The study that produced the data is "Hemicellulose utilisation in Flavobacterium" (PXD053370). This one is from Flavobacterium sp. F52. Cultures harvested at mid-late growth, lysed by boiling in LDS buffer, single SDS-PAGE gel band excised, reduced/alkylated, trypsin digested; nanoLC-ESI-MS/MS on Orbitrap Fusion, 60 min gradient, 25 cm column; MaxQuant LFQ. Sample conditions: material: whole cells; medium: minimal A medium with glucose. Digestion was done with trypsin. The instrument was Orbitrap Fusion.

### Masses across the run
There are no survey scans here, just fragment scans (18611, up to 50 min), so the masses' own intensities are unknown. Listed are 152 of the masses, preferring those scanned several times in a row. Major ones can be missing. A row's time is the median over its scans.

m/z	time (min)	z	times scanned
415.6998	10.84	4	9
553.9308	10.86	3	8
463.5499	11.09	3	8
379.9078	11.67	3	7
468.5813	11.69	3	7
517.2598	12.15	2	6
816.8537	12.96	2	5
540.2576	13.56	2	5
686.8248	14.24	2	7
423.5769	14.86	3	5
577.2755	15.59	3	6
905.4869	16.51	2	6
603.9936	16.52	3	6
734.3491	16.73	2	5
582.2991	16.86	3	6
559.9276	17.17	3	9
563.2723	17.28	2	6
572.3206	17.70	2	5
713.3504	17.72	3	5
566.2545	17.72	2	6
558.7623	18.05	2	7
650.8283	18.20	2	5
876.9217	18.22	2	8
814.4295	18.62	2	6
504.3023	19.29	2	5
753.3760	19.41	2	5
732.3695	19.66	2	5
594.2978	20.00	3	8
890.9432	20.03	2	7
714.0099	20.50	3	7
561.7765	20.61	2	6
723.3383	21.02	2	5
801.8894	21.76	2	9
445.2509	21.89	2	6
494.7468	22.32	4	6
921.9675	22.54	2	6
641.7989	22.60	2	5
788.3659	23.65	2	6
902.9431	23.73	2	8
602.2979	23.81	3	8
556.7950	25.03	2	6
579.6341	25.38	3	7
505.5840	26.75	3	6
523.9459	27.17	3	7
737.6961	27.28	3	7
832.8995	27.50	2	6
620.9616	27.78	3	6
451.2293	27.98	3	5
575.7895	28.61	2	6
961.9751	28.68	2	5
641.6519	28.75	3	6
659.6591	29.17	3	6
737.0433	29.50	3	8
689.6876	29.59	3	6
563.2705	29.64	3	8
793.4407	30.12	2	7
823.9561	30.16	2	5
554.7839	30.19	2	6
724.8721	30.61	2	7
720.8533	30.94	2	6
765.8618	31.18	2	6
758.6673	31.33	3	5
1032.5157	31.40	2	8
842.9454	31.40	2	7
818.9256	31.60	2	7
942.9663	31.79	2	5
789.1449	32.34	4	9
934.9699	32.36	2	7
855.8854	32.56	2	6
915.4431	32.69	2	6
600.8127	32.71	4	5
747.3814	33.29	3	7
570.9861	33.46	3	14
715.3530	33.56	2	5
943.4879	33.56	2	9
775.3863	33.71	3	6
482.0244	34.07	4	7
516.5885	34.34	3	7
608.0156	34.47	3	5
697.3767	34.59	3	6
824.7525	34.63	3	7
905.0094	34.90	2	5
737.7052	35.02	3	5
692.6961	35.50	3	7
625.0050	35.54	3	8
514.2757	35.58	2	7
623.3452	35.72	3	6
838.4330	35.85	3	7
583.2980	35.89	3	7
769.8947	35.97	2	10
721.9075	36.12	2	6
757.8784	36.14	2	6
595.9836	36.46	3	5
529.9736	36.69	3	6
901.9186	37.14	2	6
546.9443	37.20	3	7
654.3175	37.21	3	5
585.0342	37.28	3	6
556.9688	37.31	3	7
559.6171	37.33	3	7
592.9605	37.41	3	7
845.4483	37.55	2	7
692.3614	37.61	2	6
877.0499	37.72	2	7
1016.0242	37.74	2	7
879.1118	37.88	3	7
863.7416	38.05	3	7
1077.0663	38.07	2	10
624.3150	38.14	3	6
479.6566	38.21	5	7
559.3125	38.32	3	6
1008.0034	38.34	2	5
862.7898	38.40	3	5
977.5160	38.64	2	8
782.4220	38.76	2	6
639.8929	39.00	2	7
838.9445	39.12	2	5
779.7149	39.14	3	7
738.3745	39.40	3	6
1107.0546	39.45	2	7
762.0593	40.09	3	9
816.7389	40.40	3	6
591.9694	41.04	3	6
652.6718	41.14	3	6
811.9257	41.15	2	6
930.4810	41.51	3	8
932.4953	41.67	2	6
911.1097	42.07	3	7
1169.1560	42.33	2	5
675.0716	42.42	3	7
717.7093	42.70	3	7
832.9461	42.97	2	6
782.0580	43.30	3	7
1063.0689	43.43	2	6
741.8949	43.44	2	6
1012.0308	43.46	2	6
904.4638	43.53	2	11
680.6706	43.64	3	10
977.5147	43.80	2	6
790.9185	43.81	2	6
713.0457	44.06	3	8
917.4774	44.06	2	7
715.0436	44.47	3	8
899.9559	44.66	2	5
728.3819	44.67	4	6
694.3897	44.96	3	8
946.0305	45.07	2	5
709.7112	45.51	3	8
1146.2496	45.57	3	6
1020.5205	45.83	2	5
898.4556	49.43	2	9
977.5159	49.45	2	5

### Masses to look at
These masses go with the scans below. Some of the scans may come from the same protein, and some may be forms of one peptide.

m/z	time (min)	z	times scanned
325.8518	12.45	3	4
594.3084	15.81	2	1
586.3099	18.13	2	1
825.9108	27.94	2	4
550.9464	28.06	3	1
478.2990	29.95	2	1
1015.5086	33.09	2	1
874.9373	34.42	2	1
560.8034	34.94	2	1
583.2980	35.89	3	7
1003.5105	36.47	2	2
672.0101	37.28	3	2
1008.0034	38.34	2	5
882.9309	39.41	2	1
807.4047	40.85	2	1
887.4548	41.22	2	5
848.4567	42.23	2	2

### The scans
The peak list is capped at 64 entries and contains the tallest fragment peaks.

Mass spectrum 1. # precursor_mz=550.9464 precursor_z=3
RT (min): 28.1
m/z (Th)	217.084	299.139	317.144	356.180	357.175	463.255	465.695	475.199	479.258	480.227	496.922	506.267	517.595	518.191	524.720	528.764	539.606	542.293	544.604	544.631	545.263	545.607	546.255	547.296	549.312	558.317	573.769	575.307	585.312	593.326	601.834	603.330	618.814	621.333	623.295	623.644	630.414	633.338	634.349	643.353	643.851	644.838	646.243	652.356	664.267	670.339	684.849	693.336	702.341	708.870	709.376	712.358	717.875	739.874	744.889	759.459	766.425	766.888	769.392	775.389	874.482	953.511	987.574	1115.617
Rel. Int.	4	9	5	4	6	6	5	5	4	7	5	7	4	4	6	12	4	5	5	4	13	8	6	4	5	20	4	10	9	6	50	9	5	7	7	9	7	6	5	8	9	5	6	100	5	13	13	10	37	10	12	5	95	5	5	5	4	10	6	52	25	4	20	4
Identified fragments: [(630.414, "y5"), (759.459, "y6"), (874.482, "y7"), (987.574, "y8"), (1115.617, "y9"), (558.317, "y9 2+"), (601.834, "y10 2+"), (652.356, "y11 2+"), (717.875, "y12 2+"), (775.389, "y13 2+"), (217.084, "b2"), (664.267, "b6"), (549.312, "y9-H2O 2+"), (593.326, "y10-NH3 2+"), (643.353, "y11-H2O 2+"), (643.851, "y11-NH3 2+"), (708.870, "y12-H2O 2+"), (766.888, "y13-NH3 2+"), (518.191, "b5-H2O"), (646.243, "b6-H2O"), (545.263, "precursor-NH3 3+"), (317.144, "int. TSQ"), (357.175, "int. QLD"), (709.376, "y12-H2O 2+ isotope")]
Putative IDs:
1. TDMTSQLDEKELLK (0.99)
Source protein: Short-chain dehydrogenase/reductase SDR (NU08_0702, A0A444W2L7, Flavobacterium anhuiense)

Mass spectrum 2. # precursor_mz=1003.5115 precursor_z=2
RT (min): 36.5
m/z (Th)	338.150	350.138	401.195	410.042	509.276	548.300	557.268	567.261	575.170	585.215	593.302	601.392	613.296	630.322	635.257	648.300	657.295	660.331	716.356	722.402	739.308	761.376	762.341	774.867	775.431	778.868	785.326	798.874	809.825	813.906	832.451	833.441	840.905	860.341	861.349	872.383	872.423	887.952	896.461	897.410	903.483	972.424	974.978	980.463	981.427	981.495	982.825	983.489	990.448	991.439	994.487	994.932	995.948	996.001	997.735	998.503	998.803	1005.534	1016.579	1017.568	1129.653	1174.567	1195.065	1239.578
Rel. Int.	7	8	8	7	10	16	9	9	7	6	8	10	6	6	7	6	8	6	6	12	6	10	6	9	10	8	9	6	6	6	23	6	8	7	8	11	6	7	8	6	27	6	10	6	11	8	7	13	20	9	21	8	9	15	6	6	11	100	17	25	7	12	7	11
Identified fragments: [(548.300, "y5"), (775.431, "y7"), (832.451, "y8"), (903.483, "y9"), (1016.579, "y10"), (1129.653, "y11"), (896.461, "y17 2+"), (635.257, "b6"), (990.448, "b9"), (1174.567, "b11"), (887.952, "y17-NH3 2+"), (860.341, "b8-NH3"), (972.424, "b9-H2O")]
Putative IDs:
1. VDYGEANQILAGNISVNTK (0.90)
Source protein: T9SS C-terminal target domain-containing protein (NU08_0578, A0A444W292, Flavobacterium anhuiense)

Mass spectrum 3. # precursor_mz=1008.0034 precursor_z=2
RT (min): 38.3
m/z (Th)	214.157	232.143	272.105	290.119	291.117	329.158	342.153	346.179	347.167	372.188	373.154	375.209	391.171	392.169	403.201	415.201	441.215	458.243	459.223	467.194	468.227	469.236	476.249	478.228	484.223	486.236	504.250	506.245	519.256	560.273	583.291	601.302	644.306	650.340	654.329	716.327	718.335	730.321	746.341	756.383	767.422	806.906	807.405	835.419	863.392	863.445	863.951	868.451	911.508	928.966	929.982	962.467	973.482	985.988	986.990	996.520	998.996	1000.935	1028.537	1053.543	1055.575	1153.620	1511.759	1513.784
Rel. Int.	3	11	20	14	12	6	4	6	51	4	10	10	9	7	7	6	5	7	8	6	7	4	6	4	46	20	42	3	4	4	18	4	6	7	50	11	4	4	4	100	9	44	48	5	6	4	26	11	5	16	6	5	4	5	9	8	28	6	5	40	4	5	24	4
Identified fragments: [(232.143, "y2"), (347.167, "y3"), (484.223, "y4"), (583.291, "y5"), (654.329, "y6"), (767.422, "y7"), (868.451, "y8"), (996.520, "y9"), (1053.543, "y10"), (650.340, "y12 2+"), (1511.759, "y14"), (756.383, "y14 2+"), (806.906, "y15 2+"), (863.445, "y16 2+"), (928.966, "y17 2+"), (290.119, "b3"), (403.201, "b4"), (504.250, "b5"), (601.302, "b6"), (716.327, "b7"), (863.392, "b8"), (962.467, "b9"), (329.158, "y3-H2O"), (467.194, "y4-NH3"), (272.105, "b3-H2O"), (486.236, "b5-H2O"), (1513.784, "b15-H2O"), (375.209, "a4"), (476.249, "a5"), (998.996, "precursor-H2O 2+"), (346.179, "int. MIT"), (459.223, "int. PDFV"), (644.306, "int. PDFVGQ"), (807.405, "y15 2+ isotope")]
Putative IDs:
1. ASMITPDFVGQTIAVHN[Deamidated]GR (0.85)
Source protein: Small ribosomal subunit protein uS19 (rpsS, A0A1G5J7A3, Flavobacterium anhuiense)

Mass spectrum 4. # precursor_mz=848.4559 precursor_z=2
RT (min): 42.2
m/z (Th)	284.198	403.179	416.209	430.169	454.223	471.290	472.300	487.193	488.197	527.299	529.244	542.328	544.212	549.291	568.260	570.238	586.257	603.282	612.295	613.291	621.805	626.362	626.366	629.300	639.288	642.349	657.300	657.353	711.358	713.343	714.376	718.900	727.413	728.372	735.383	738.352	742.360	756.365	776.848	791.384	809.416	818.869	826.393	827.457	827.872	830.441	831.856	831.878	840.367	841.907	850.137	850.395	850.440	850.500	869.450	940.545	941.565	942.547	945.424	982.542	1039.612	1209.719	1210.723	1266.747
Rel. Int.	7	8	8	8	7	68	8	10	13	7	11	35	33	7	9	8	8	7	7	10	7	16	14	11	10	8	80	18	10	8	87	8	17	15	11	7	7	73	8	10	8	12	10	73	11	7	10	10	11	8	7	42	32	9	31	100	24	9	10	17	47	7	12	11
Identified fragments: [(471.290, "y4"), (542.328, "y5"), (657.353, "y6"), (714.376, "y7"), (827.457, "y8"), (940.545, "y9"), (1039.612, "y10"), (1209.719, "y12"), (1266.747, "y13"), (430.169, "b4"), (487.193, "b5"), (544.212, "b6"), (657.300, "b7"), (756.365, "b8"), (869.450, "b9"), (982.542, "b10"), (639.288, "b7-H2O"), (738.352, "b8-H2O"), (629.300, "a7"), (728.372, "a8"), (284.198, "int. ILG")]
Putative IDs:
1. AGDWGGIVILGDAPINK (0.75)
2. AGDWGGLVILGDAPINK (0.25)
Source protein: T9SS C-terminal target domain-containing protein (NU08_0578, A0A444W292, Flavobacterium anhuiense)

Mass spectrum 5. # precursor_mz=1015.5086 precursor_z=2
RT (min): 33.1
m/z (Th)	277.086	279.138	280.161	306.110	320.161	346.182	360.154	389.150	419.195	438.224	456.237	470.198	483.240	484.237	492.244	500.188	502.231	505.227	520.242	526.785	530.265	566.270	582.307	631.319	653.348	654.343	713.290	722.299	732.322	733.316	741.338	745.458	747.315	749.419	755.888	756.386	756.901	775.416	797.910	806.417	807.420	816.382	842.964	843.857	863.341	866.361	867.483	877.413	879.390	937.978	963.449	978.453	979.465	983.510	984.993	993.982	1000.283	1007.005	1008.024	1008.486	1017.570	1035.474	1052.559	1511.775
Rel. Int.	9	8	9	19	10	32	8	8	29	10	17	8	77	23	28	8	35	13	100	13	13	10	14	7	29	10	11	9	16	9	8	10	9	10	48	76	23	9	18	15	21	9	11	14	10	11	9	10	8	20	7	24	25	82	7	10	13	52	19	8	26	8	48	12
Identified fragments: [(346.182, "y3"), (483.240, "y4"), (582.307, "y5"), (653.348, "y6"), (867.483, "y8"), (1052.559, "y10"), (526.785, "y10 2+"), (755.888, "y14 2+"), (806.417, "y15 2+"), (306.110, "b3"), (419.195, "b4"), (520.242, "b5"), (732.322, "b7"), (879.390, "b8"), (978.453, "b9"), (1035.474, "b10"), (797.910, "y15-NH3 2+"), (502.231, "b5-H2O"), (492.244, "a5"), (983.510, "precursor-CH4SO 2+"), (1007.005, "precursor-NH3 2+"), (360.154, "int. PDF"), (756.386, "y14 2+ isotope"), (979.465, "b9 isotope")]
Putative IDs:
1. ASM[Oxidation]ITPDFVGQTIAVHNGR (0.99)
Source protein: Small ribosomal subunit protein uS19 (rpsS, A0A1G5J7A3, Flavobacterium anhuiense)

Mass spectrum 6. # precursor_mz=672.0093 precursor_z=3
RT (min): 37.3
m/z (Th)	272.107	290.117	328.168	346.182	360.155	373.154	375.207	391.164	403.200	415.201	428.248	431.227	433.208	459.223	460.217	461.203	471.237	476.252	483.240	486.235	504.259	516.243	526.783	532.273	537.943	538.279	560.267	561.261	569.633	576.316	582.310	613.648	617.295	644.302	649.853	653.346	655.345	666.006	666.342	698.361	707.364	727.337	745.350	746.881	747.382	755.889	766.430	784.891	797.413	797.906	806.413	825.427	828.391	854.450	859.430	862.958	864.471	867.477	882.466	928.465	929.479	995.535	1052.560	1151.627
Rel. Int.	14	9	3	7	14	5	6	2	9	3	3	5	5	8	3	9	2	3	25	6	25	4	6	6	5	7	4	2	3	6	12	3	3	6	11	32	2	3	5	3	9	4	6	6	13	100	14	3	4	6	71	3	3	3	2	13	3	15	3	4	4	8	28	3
Compared with scan 3, the neutral mass is about 0.99 Da lighter. The peaks in common include that scan's b3 and b4. Moved by the same mass: that scan's y3 to 346.182, y4 to 483.240, y5 to 582.310, y6 to 653.346, y7 to 766.430.
Identified fragments: [(346.182, "y3"), (483.240, "y4"), (582.310, "y5"), (653.346, "y6"), (766.430, "y7"), (867.477, "y8"), (995.535, "y9"), (1052.560, "y10"), (526.783, "y10 2+"), (1151.627, "y11"), (576.316, "y11 2+"), (649.853, "y12 2+"), (707.364, "y13 2+"), (755.889, "y14 2+"), (806.413, "y15 2+"), (862.958, "y16 2+"), (290.117, "b3"), (403.200, "b4"), (375.207, "y7-NH3 2+"), (698.361, "y13-H2O 2+"), (746.881, "y14-H2O 2+"), (747.382, "y14-NH3 2+"), (797.413, "y15-H2O 2+"), (797.906, "y15-NH3 2+"), (854.450, "y16-NH3 2+"), (272.107, "b3-H2O"), (486.235, "b5-H2O"), (666.006, "precursor-H2O 3+"), (360.155, "int. PDF"), (433.208, "int. SMIT"), (459.223, "int. PDFV"), (461.203, "int. TPDF"), (516.243, "int. PDFVG"), (644.302, "int. PDFVGQ"), (666.342, "precursor-H2O 3+ isotope")]
Putative IDs:
1. ASMITPDFVGQTIAVHNGR (0.99)
Source protein: Small ribosomal subunit protein uS19 (rpsS, A0A1G5J7A3, Flavobacterium anhuiense)

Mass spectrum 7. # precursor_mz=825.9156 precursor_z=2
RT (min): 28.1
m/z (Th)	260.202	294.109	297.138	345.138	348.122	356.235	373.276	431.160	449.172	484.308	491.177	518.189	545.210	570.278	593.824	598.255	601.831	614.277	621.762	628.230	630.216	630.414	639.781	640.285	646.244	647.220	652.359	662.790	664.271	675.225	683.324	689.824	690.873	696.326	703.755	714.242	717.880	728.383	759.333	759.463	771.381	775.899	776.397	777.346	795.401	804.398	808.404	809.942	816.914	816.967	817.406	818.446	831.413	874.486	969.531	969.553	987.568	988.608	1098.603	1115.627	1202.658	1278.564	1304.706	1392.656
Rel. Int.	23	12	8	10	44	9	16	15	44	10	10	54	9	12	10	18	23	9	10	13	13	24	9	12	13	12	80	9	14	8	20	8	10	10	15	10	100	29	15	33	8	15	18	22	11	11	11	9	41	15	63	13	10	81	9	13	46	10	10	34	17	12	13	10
Same neutral mass as scan 1, in a different charge state and at about the same time. The peaks in common include that scan's y5, y6, y7, y8, y9, y10 2+, y11 2+ and y12 2+.
Identified fragments: [(260.202, "y2"), (373.276, "y3"), (630.414, "y5"), (759.463, "y6"), (874.486, "y7"), (987.568, "y8"), (1115.627, "y9"), (1202.658, "y10"), (601.831, "y10 2+"), (652.359, "y11 2+"), (717.880, "y12 2+"), (348.122, "b3"), (449.172, "b4"), (664.271, "b6"), (777.346, "b7"), (1278.564, "b11"), (639.781, "b11 2+"), (696.326, "b12 2+"), (484.308, "y4-H2O"), (969.553, "y8-H2O"), (1098.603, "y9-NH3"), (431.160, "b4-H2O"), (518.189, "b5-H2O"), (646.244, "b6-H2O"), (759.333, "b7-H2O"), (816.914, "precursor-H2O 2+"), (817.406, "precursor-NH3 2+"), (640.285, "b11 2+ isotope")]
Putative IDs:
1. TDMTSQLDEKELLK (0.99)
Source protein: Short-chain dehydrogenase/reductase SDR (NU08_0702, A0A444W2L7, Flavobacterium anhuiense)

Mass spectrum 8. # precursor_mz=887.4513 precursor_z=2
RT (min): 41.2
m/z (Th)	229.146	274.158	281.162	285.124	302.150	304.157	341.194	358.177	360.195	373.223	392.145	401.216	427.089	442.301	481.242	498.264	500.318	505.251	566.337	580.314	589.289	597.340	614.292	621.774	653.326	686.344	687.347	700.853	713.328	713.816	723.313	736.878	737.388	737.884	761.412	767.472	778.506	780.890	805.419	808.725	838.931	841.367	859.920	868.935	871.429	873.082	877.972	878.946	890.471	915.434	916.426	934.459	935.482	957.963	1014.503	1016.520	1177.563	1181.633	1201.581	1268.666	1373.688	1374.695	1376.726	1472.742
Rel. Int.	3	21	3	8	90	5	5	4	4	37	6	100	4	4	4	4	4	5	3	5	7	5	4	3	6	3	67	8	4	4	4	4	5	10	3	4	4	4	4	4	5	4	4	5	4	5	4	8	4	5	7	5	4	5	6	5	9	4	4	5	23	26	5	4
Identified fragments: [(341.194, "y3"), (915.434, "y8"), (1014.503, "y9"), (1177.563, "y10"), (589.289, "y10 2+"), (1373.688, "y12"), (687.347, "y12 2+"), (1472.742, "y13"), (736.878, "y13 2+"), (302.150, "b2"), (401.216, "b3"), (498.264, "b4"), (597.340, "b5"), (285.124, "b2-NH3"), (481.242, "b4-NH3"), (580.314, "b5-NH3"), (274.158, "a2"), (373.223, "a3"), (878.946, "precursor-NH3 2+"), (1374.695, "y12 isotope")]
Putative IDs:
1. [Delta:H(2)C(2)]-QFVPVYVTENMVGHK (0.85)
Source protein: Small ribosomal subunit protein uS19 (rpsS, A0A1G5J7A3, Flavobacterium anhuiense)

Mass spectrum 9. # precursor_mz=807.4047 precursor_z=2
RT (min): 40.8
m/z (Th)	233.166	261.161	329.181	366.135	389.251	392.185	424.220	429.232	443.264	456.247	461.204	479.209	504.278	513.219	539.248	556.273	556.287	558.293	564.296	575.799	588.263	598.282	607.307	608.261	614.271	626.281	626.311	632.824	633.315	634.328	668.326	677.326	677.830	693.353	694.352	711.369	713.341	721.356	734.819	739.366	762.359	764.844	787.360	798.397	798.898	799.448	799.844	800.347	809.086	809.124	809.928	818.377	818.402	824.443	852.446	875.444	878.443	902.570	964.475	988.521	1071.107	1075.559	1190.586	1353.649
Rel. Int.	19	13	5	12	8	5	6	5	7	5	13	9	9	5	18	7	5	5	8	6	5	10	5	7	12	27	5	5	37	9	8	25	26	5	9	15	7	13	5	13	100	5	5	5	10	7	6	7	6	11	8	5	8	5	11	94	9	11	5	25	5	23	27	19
Identified fragments: [(389.251, "y3"), (504.278, "y4"), (633.315, "y5"), (762.359, "y6"), (875.444, "y7"), (988.521, "y8"), (1075.559, "y9"), (1190.586, "y10"), (1353.649, "y11"), (677.326, "y11 2+"), (261.161, "b2"), (424.220, "b3"), (539.248, "b4"), (626.281, "b5"), (739.366, "b6"), (852.446, "b7"), (668.326, "y11-H2O 2+"), (608.261, "b5-H2O"), (721.356, "b6-H2O"), (233.166, "a2"), (598.282, "a5"), (711.369, "a6"), (798.397, "precursor-H2O 2+"), (798.898, "precursor-NH3 2+"), (429.232, "int. DSLI"), (479.209, "int. IYDS"), (677.830, "y11 2+ isotope")]
Putative IDs:
1. FIYDSLIEEDTLR (0.99)

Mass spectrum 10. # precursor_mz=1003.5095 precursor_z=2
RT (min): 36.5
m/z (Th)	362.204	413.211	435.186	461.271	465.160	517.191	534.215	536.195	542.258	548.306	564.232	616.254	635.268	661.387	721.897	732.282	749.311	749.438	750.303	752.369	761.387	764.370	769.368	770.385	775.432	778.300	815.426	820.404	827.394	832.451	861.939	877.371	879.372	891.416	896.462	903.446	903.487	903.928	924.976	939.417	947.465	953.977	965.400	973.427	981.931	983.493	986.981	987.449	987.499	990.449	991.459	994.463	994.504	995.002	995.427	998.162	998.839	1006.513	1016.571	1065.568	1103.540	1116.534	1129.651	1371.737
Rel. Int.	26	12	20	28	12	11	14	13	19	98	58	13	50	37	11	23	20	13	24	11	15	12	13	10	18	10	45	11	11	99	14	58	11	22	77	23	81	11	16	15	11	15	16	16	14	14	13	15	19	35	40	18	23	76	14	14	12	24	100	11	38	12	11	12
Same precursor as scan 2 and at about the same time. Recurring here: scan 2's b9, y5, y7, y8, y9, y10, y11 and y17 2+.
Identified fragments: [(362.204, "y3"), (461.271, "y4"), (548.306, "y5"), (661.387, "y6"), (775.432, "y7"), (832.451, "y8"), (903.487, "y9"), (1016.571, "y10"), (1129.651, "y11"), (1371.737, "y13"), (721.897, "y14 2+"), (896.462, "y17 2+"), (953.977, "y18 2+"), (435.186, "b4"), (564.232, "b5"), (635.268, "b6"), (749.311, "b7"), (877.371, "b8"), (990.449, "b9"), (1103.540, "b10"), (815.426, "y8-NH3"), (732.282, "b7-NH3"), (973.427, "b9-NH3"), (994.504, "precursor-H2O 2+"), (995.002, "precursor-NH3 2+"), (465.160, "int. DYGE"), (991.459, "b9 isotope")]
Putative IDs:
1. VDYGEANQILAGNISVNTK (0.99)
Source protein: T9SS C-terminal target domain-containing protein (NU08_0578, A0A444W292, Flavobacterium anhuiense)

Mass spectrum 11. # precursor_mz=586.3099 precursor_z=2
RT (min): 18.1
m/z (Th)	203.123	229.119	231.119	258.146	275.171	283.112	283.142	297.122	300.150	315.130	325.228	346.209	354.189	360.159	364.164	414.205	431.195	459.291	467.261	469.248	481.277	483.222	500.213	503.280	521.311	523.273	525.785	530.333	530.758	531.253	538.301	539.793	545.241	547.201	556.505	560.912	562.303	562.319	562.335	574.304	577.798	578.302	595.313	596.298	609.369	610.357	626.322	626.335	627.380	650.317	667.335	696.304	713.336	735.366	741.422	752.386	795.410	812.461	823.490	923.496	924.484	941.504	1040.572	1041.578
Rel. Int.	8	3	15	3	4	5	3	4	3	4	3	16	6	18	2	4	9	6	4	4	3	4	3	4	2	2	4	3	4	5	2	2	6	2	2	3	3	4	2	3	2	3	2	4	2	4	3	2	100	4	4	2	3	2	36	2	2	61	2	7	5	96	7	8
Identified fragments: [(275.171, "y2"), (346.209, "y3"), (459.291, "y4"), (530.333, "y5"), (627.380, "y6"), (741.422, "y7"), (812.461, "y8"), (941.504, "y9"), (1040.572, "y10"), (231.119, "b2"), (360.159, "b3"), (431.195, "b4"), (545.241, "b5"), (713.336, "b7"), (258.146, "y2-NH3"), (610.357, "y6-NH3"), (923.496, "y9-H2O"), (924.484, "y9-NH3"), (696.304, "b7-NH3"), (203.123, "a2"), (577.798, "precursor-NH3 2+"), (229.119, "int. VE"), (283.142, "int. ANP"), (297.122, "int. EAN-H2O"), (315.130, "int. EAN"), (481.277, "int. PALAQ"), (578.302, "precursor-NH3 2+ isotope"), (1041.578, "y10 isotope")]
Putative IDs:
1. MVEANPALAQK (0.99)

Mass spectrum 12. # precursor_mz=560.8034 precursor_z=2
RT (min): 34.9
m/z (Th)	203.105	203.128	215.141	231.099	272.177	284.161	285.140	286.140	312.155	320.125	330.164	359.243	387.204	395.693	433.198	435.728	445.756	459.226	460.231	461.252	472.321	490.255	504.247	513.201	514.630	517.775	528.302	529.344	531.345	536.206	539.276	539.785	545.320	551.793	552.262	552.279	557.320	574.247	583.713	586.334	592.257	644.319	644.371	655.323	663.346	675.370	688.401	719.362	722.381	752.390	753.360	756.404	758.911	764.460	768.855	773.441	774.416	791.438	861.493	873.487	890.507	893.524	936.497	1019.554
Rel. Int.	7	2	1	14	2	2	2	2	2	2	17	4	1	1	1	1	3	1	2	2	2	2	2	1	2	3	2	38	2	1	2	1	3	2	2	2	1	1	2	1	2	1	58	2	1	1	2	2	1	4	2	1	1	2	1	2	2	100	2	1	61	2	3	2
Identified fragments: [(359.243, "y3"), (472.321, "y4"), (529.344, "y5"), (644.371, "y6"), (791.438, "y7"), (890.507, "y8"), (445.756, "y8 2+"), (1019.554, "y9"), (231.099, "b2"), (330.164, "b3"), (592.257, "b5"), (773.441, "y7-H2O"), (774.416, "y7-NH3"), (873.487, "y8-NH3"), (312.155, "b3-H2O"), (459.226, "b4-H2O"), (574.247, "b5-H2O"), (203.105, "a2"), (551.793, "precursor-H2O 2+"), (286.140, "int. DGL"), (320.125, "int. FDG")]
Putative IDs:
1. TEVFDGLIAR (0.99)
Source protein: Peptide deformylase (def, A0A1G5DVI7, Flavobacterium anhuiense)

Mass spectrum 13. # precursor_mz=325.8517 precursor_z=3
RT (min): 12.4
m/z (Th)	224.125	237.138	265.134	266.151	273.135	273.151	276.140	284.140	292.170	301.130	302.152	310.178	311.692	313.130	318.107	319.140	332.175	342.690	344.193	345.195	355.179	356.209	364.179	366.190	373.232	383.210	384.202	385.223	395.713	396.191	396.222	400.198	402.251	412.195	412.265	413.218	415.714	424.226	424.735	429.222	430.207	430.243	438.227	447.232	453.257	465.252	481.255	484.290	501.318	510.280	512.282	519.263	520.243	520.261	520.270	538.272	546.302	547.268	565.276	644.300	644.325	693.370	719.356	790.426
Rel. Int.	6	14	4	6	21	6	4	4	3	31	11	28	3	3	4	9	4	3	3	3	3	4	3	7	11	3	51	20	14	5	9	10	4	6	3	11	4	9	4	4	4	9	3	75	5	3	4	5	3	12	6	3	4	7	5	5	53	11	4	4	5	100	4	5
Identified fragments: [(310.178, "y2"), (447.232, "y3"), (224.125, "y3 2+"), (546.302, "y4"), (693.370, "y5"), (790.426, "y6"), (395.713, "y6 2+"), (424.226, "y7 2+"), (430.243, "b4"), (429.222, "y3-H2O"), (430.207, "y3-NH3"), (415.714, "y7-NH3 2+"), (266.151, "b3-NH3"), (413.218, "b4-NH3"), (512.282, "b5-NH3"), (402.251, "a4"), (273.135, "int. HY-CO"), (301.130, "int. HY"), (302.152, "int. GPF"), (344.193, "int. PFV"), (384.202, "int. FVH"), (400.198, "int. VHY"), (481.255, "int. PFVH"), (547.268, "int. FVHY")]
Putative IDs:
1. KGPFVHYK (0.99)
Source protein: Small ribosomal subunit protein uS19 (rpsS, A0A1G5J7A3, Flavobacterium anhuiense)

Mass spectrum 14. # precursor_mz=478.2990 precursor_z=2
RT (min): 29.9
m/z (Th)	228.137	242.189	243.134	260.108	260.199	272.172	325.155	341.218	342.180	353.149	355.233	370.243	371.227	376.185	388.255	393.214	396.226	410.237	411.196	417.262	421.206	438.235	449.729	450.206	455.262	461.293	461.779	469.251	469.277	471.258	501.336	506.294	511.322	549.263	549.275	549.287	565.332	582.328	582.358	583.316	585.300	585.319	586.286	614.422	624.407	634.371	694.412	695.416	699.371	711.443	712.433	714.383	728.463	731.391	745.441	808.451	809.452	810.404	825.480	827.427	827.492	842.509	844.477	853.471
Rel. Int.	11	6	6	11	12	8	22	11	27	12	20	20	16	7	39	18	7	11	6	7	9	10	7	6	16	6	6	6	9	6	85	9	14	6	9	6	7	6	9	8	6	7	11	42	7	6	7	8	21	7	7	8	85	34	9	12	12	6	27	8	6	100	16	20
Identified fragments: [(260.199, "y2"), (501.336, "y4"), (614.422, "y5"), (728.463, "y6"), (842.509, "y7"), (228.137, "b2"), (342.180, "b3"), (455.262, "b4"), (583.316, "b5"), (711.443, "y6-NH3"), (825.480, "y7-NH3"), (325.155, "b3-NH3"), (438.235, "b4-NH3"), (355.233, "int. LQL"), (469.277, "int. NLQL")]
Putative IDs:
1. INNLQLLK (0.99)
Source protein: Carrier domain-containing protein (BWK62_14590, A0A246G7C2, Flavobacterium columnare)

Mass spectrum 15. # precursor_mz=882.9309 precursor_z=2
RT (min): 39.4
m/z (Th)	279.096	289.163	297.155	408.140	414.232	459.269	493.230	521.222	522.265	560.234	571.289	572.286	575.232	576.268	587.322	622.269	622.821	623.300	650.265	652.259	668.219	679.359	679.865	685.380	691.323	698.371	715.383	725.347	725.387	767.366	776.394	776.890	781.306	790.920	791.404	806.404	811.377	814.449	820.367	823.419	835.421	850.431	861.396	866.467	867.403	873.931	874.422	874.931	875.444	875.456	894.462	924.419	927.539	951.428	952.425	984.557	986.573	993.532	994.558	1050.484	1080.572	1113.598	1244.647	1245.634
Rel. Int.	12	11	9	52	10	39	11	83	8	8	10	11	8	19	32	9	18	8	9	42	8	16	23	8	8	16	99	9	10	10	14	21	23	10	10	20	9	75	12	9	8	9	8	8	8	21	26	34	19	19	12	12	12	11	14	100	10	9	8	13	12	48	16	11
Identified fragments: [(289.163, "y2"), (459.269, "y4"), (587.322, "y5"), (715.383, "y6"), (814.449, "y7"), (927.539, "y8"), (984.557, "y9"), (1113.598, "y10"), (1244.647, "y11"), (622.821, "y11 2+"), (679.359, "y12 2+"), (279.096, "b2"), (408.140, "b3"), (521.222, "b4"), (652.259, "b5"), (781.306, "b6"), (951.428, "b8"), (1050.484, "b9"), (698.371, "y6-NH3"), (493.230, "a4"), (873.931, "precursor-H2O 2+"), (874.422, "precursor-NH3 2+"), (679.865, "y12 2+ isotope"), (874.931, "precursor-NH3 2+ isotope")]
Putative IDs:
1. YDELMEGLVQQGINR (0.99)
Source protein: DUF541 domain-containing protein (SAMN02927916_0110, A0ABY0M824, Flavobacterium anhuiense)

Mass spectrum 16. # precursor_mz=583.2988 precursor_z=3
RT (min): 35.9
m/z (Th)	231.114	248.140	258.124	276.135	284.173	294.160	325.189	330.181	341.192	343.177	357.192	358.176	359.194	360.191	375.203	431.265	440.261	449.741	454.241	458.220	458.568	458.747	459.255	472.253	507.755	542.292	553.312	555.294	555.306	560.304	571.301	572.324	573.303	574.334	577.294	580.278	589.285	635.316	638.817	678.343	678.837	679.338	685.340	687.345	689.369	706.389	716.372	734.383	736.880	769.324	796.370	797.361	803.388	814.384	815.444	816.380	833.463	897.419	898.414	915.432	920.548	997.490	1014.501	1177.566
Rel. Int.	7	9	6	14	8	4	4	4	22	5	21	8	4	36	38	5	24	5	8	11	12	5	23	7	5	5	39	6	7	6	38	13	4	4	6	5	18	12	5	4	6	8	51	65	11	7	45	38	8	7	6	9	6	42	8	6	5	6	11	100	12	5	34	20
Against scan 8, the neutral mass is about 26.01 Da lighter. Shared peaks include that scan's y3, y8, y9, y10 2+, y12 2+ and y13 2+. Shifted by that mass: that scan's b2 to 276.135, b3 to 375.203, b4 to 472.253.
Identified fragments: [(284.173, "y2"), (341.192, "y3"), (440.261, "y4"), (571.301, "y5"), (685.340, "y6"), (343.177, "y6 2+"), (814.384, "y7"), (915.432, "y8"), (458.220, "y8 2+"), (1014.501, "y9"), (507.755, "y9 2+"), (589.285, "y10 2+"), (638.817, "y11 2+"), (687.345, "y12 2+"), (458.568, "y12 3+"), (736.880, "y13 2+"), (276.135, "b2"), (375.203, "b3"), (472.253, "b4"), (734.383, "b6"), (833.463, "b7"), (796.370, "y7-H2O"), (797.361, "y7-NH3"), (897.419, "y8-H2O"), (898.414, "y8-NH3"), (580.278, "y10-H2O 2+"), (678.343, "y12-H2O 2+"), (678.837, "y12-NH3 2+"), (258.124, "b2-H2O"), (357.192, "b3-H2O"), (358.176, "b3-NH3"), (454.241, "b4-H2O"), (553.312, "b5-H2O"), (716.372, "b6-H2O"), (815.444, "b7-H2O"), (248.140, "a2"), (706.389, "a6"), (577.294, "precursor-H2O 3+"), (231.114, "int. MV"), (360.191, "int. PVY"), (560.304, "int. PVYVT"), (679.338, "y12-NH3 2+ isotope")]
Putative IDs:
1. QFVPVYVTENMVGHK (0.99)
Source protein: Small ribosomal subunit protein uS19 (rpsS, A0A1G5J7A3, Flavobacterium anhuiense)

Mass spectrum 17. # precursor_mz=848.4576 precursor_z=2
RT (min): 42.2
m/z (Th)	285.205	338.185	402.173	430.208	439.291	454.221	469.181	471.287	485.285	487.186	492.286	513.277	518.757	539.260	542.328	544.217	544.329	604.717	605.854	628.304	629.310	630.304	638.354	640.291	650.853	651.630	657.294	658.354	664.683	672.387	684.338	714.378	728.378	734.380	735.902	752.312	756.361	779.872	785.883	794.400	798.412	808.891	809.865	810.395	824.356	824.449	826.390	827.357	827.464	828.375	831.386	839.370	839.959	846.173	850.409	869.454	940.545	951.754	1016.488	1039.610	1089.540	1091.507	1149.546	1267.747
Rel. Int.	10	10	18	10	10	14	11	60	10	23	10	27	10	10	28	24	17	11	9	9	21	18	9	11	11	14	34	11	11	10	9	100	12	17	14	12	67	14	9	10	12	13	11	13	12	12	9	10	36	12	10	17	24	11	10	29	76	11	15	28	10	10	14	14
Identified fragments: [(471.287, "y4"), (542.328, "y5"), (714.378, "y7"), (827.464, "y8"), (940.545, "y9"), (1039.610, "y10"), (487.186, "b5"), (544.217, "b6"), (657.294, "b7"), (756.361, "b8"), (869.454, "b9"), (469.181, "b5-H2O"), (839.959, "precursor-NH3 2+")]
Putative IDs:
1. AGDWGGIVILGDAPINK (0.75)
2. AGDWGGLVILGDAPINK (0.25)
Source protein: T9SS C-terminal target domain-containing protein (NU08_0578, A0A444W292, Flavobacterium anhuiense)

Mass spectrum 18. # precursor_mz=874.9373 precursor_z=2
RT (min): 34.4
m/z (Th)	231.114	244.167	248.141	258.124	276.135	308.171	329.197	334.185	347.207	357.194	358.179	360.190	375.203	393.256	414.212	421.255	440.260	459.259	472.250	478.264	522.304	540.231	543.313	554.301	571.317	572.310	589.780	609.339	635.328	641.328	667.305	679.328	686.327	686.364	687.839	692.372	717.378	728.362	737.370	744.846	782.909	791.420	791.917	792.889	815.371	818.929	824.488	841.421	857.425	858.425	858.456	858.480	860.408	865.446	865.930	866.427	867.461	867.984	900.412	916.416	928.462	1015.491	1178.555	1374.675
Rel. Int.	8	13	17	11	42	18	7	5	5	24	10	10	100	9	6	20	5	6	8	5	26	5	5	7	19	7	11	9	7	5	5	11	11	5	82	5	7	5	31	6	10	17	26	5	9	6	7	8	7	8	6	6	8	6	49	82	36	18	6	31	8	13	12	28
Compared with scan 16, the neutral mass is about 0.99 Da heavier. Shared peaks include scan 16's b2, b3, b4 and y4. Shifted by that mass, divided by the ion's charge: that scan's y6 to 686.327, y7 to 815.371, y8 to 916.416, y9 to 1015.491, y10 2+ to 589.780.
Identified fragments: [(440.260, "y4"), (686.327, "y6"), (815.371, "y7"), (916.416, "y8"), (1015.491, "y9"), (589.780, "y10 2+"), (1374.675, "y12"), (687.839, "y12 2+"), (737.370, "y13 2+"), (276.135, "b2"), (375.203, "b3"), (472.250, "b4"), (571.317, "b5"), (1178.555, "b10"), (679.328, "y12-NH3 2+"), (728.362, "y13-H2O 2+"), (258.124, "b2-H2O"), (357.194, "b3-H2O"), (358.179, "b3-NH3"), (554.301, "b5-NH3"), (792.889, "b14-H2O 2+"), (248.141, "a2"), (347.207, "a3"), (865.930, "precursor-H2O 2+"), (866.427, "precursor-NH3 2+"), (231.114, "int. MV"), (360.190, "int. PVY"), (459.259, "int. VPVY")]
Putative IDs:
1. QFVPVYVTEN[Deamidated]MVGHK (0.90)
Source protein: Small ribosomal subunit protein uS19 (rpsS, A0A1G5J7A3, Flavobacterium anhuiense)

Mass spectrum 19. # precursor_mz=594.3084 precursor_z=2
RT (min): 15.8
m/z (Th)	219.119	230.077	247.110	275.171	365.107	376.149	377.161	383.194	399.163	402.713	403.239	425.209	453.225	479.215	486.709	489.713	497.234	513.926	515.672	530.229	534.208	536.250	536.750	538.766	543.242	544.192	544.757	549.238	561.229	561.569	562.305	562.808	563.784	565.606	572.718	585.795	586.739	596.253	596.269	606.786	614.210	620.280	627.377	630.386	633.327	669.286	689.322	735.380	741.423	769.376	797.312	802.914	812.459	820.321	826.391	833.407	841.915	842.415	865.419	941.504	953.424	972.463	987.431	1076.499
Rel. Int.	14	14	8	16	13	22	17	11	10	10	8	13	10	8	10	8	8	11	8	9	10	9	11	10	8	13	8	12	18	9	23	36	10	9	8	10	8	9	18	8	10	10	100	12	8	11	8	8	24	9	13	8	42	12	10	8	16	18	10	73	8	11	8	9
Compared with scan 11, the neutral mass is about 16.00 Da heavier. The peaks in common include that scan's y2, y6, y7, y8 and y9. Shifted by that mass: scan 11's b2 to 247.110, b3 to 376.149, b5 to 561.229.
Identified fragments: [(275.171, "y2"), (627.377, "y6"), (741.423, "y7"), (812.459, "y8"), (941.504, "y9"), (247.110, "b2"), (376.149, "b3"), (561.229, "b5"), (842.415, "b8"), (383.194, "b4-CH4SO"), (497.234, "b5-CH4SO"), (219.119, "a2"), (562.305, "precursor-CH4SO 2+"), (585.795, "precursor-NH3 2+")]
Putative IDs:
1. M[Oxidation]VEANPALAQK (0.99)

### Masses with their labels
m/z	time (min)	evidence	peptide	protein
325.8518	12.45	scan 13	KGPFVHYK	rpsS
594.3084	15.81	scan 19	M[Oxidation]VEANPALAQK	-
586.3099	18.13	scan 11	MVEANPALAQK	-
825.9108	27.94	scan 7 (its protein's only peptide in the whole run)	TDMTSQLDEKELLK	Short-chain dehydrogenase/reductase SDR (A0A444W2L7) (rests on one peptide)
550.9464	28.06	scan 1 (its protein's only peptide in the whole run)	TDMTSQLDEKELLK	Short-chain dehydrogenase/reductase SDR (A0A444W2L7) (rests on one peptide)
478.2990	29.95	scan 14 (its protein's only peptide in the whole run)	INNLQLLK	Carrier domain-containing protein (A0A246G7C2) (rests on one peptide)
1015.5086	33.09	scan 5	ASM[Oxidation]ITPDFVGQTIAVHNGR	rpsS
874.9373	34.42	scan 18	QFVPVYVTEN[Deamidated]MVGHK	rpsS
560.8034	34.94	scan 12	TEVFDGLIAR	def
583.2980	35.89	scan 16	QFVPVYVTENMVGHK	rpsS
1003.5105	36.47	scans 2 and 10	VDYGEANQILAGNISVNTK	T9SS C-terminal target domain-containing protein (A0A444W292)
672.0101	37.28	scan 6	ASMITPDFVGQTIAVHNGR	rpsS
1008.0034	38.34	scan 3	ASMITPDFVGQTIAVHN[Deamidated]GR	rpsS
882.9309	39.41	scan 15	YDELMEGLVQQGINR	DUF541 domain-containing protein (A0ABY0M824)
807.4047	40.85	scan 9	FIYDSLIEEDTLR	-
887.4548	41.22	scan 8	[Delta:H(2)C(2)]-QFVPVYVTENMVGHK	rpsS
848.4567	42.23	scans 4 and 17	AGDWGGIVILGDAPINK (I or L uncertain)	T9SS C-terminal target domain-containing protein (A0A444W292)

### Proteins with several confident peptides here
- Scans 2, 4, 10 and 17: 2 peptides of T9SS C-terminal target domain-containing protein (NU08_0578, A0A444W292, Flavobacterium anhuiense). These scans cover residues 43-61 and 129-145 of its 430 residues.
- Scans 3, 5, 6, 8, 13, 16 and 18: 3 peptides of Small ribosomal subunit protein uS19 (rpsS, A0A1G5J7A3, Flavobacterium anhuiense). These scans cover residues 7-14 and 37-70 of its 92 residues.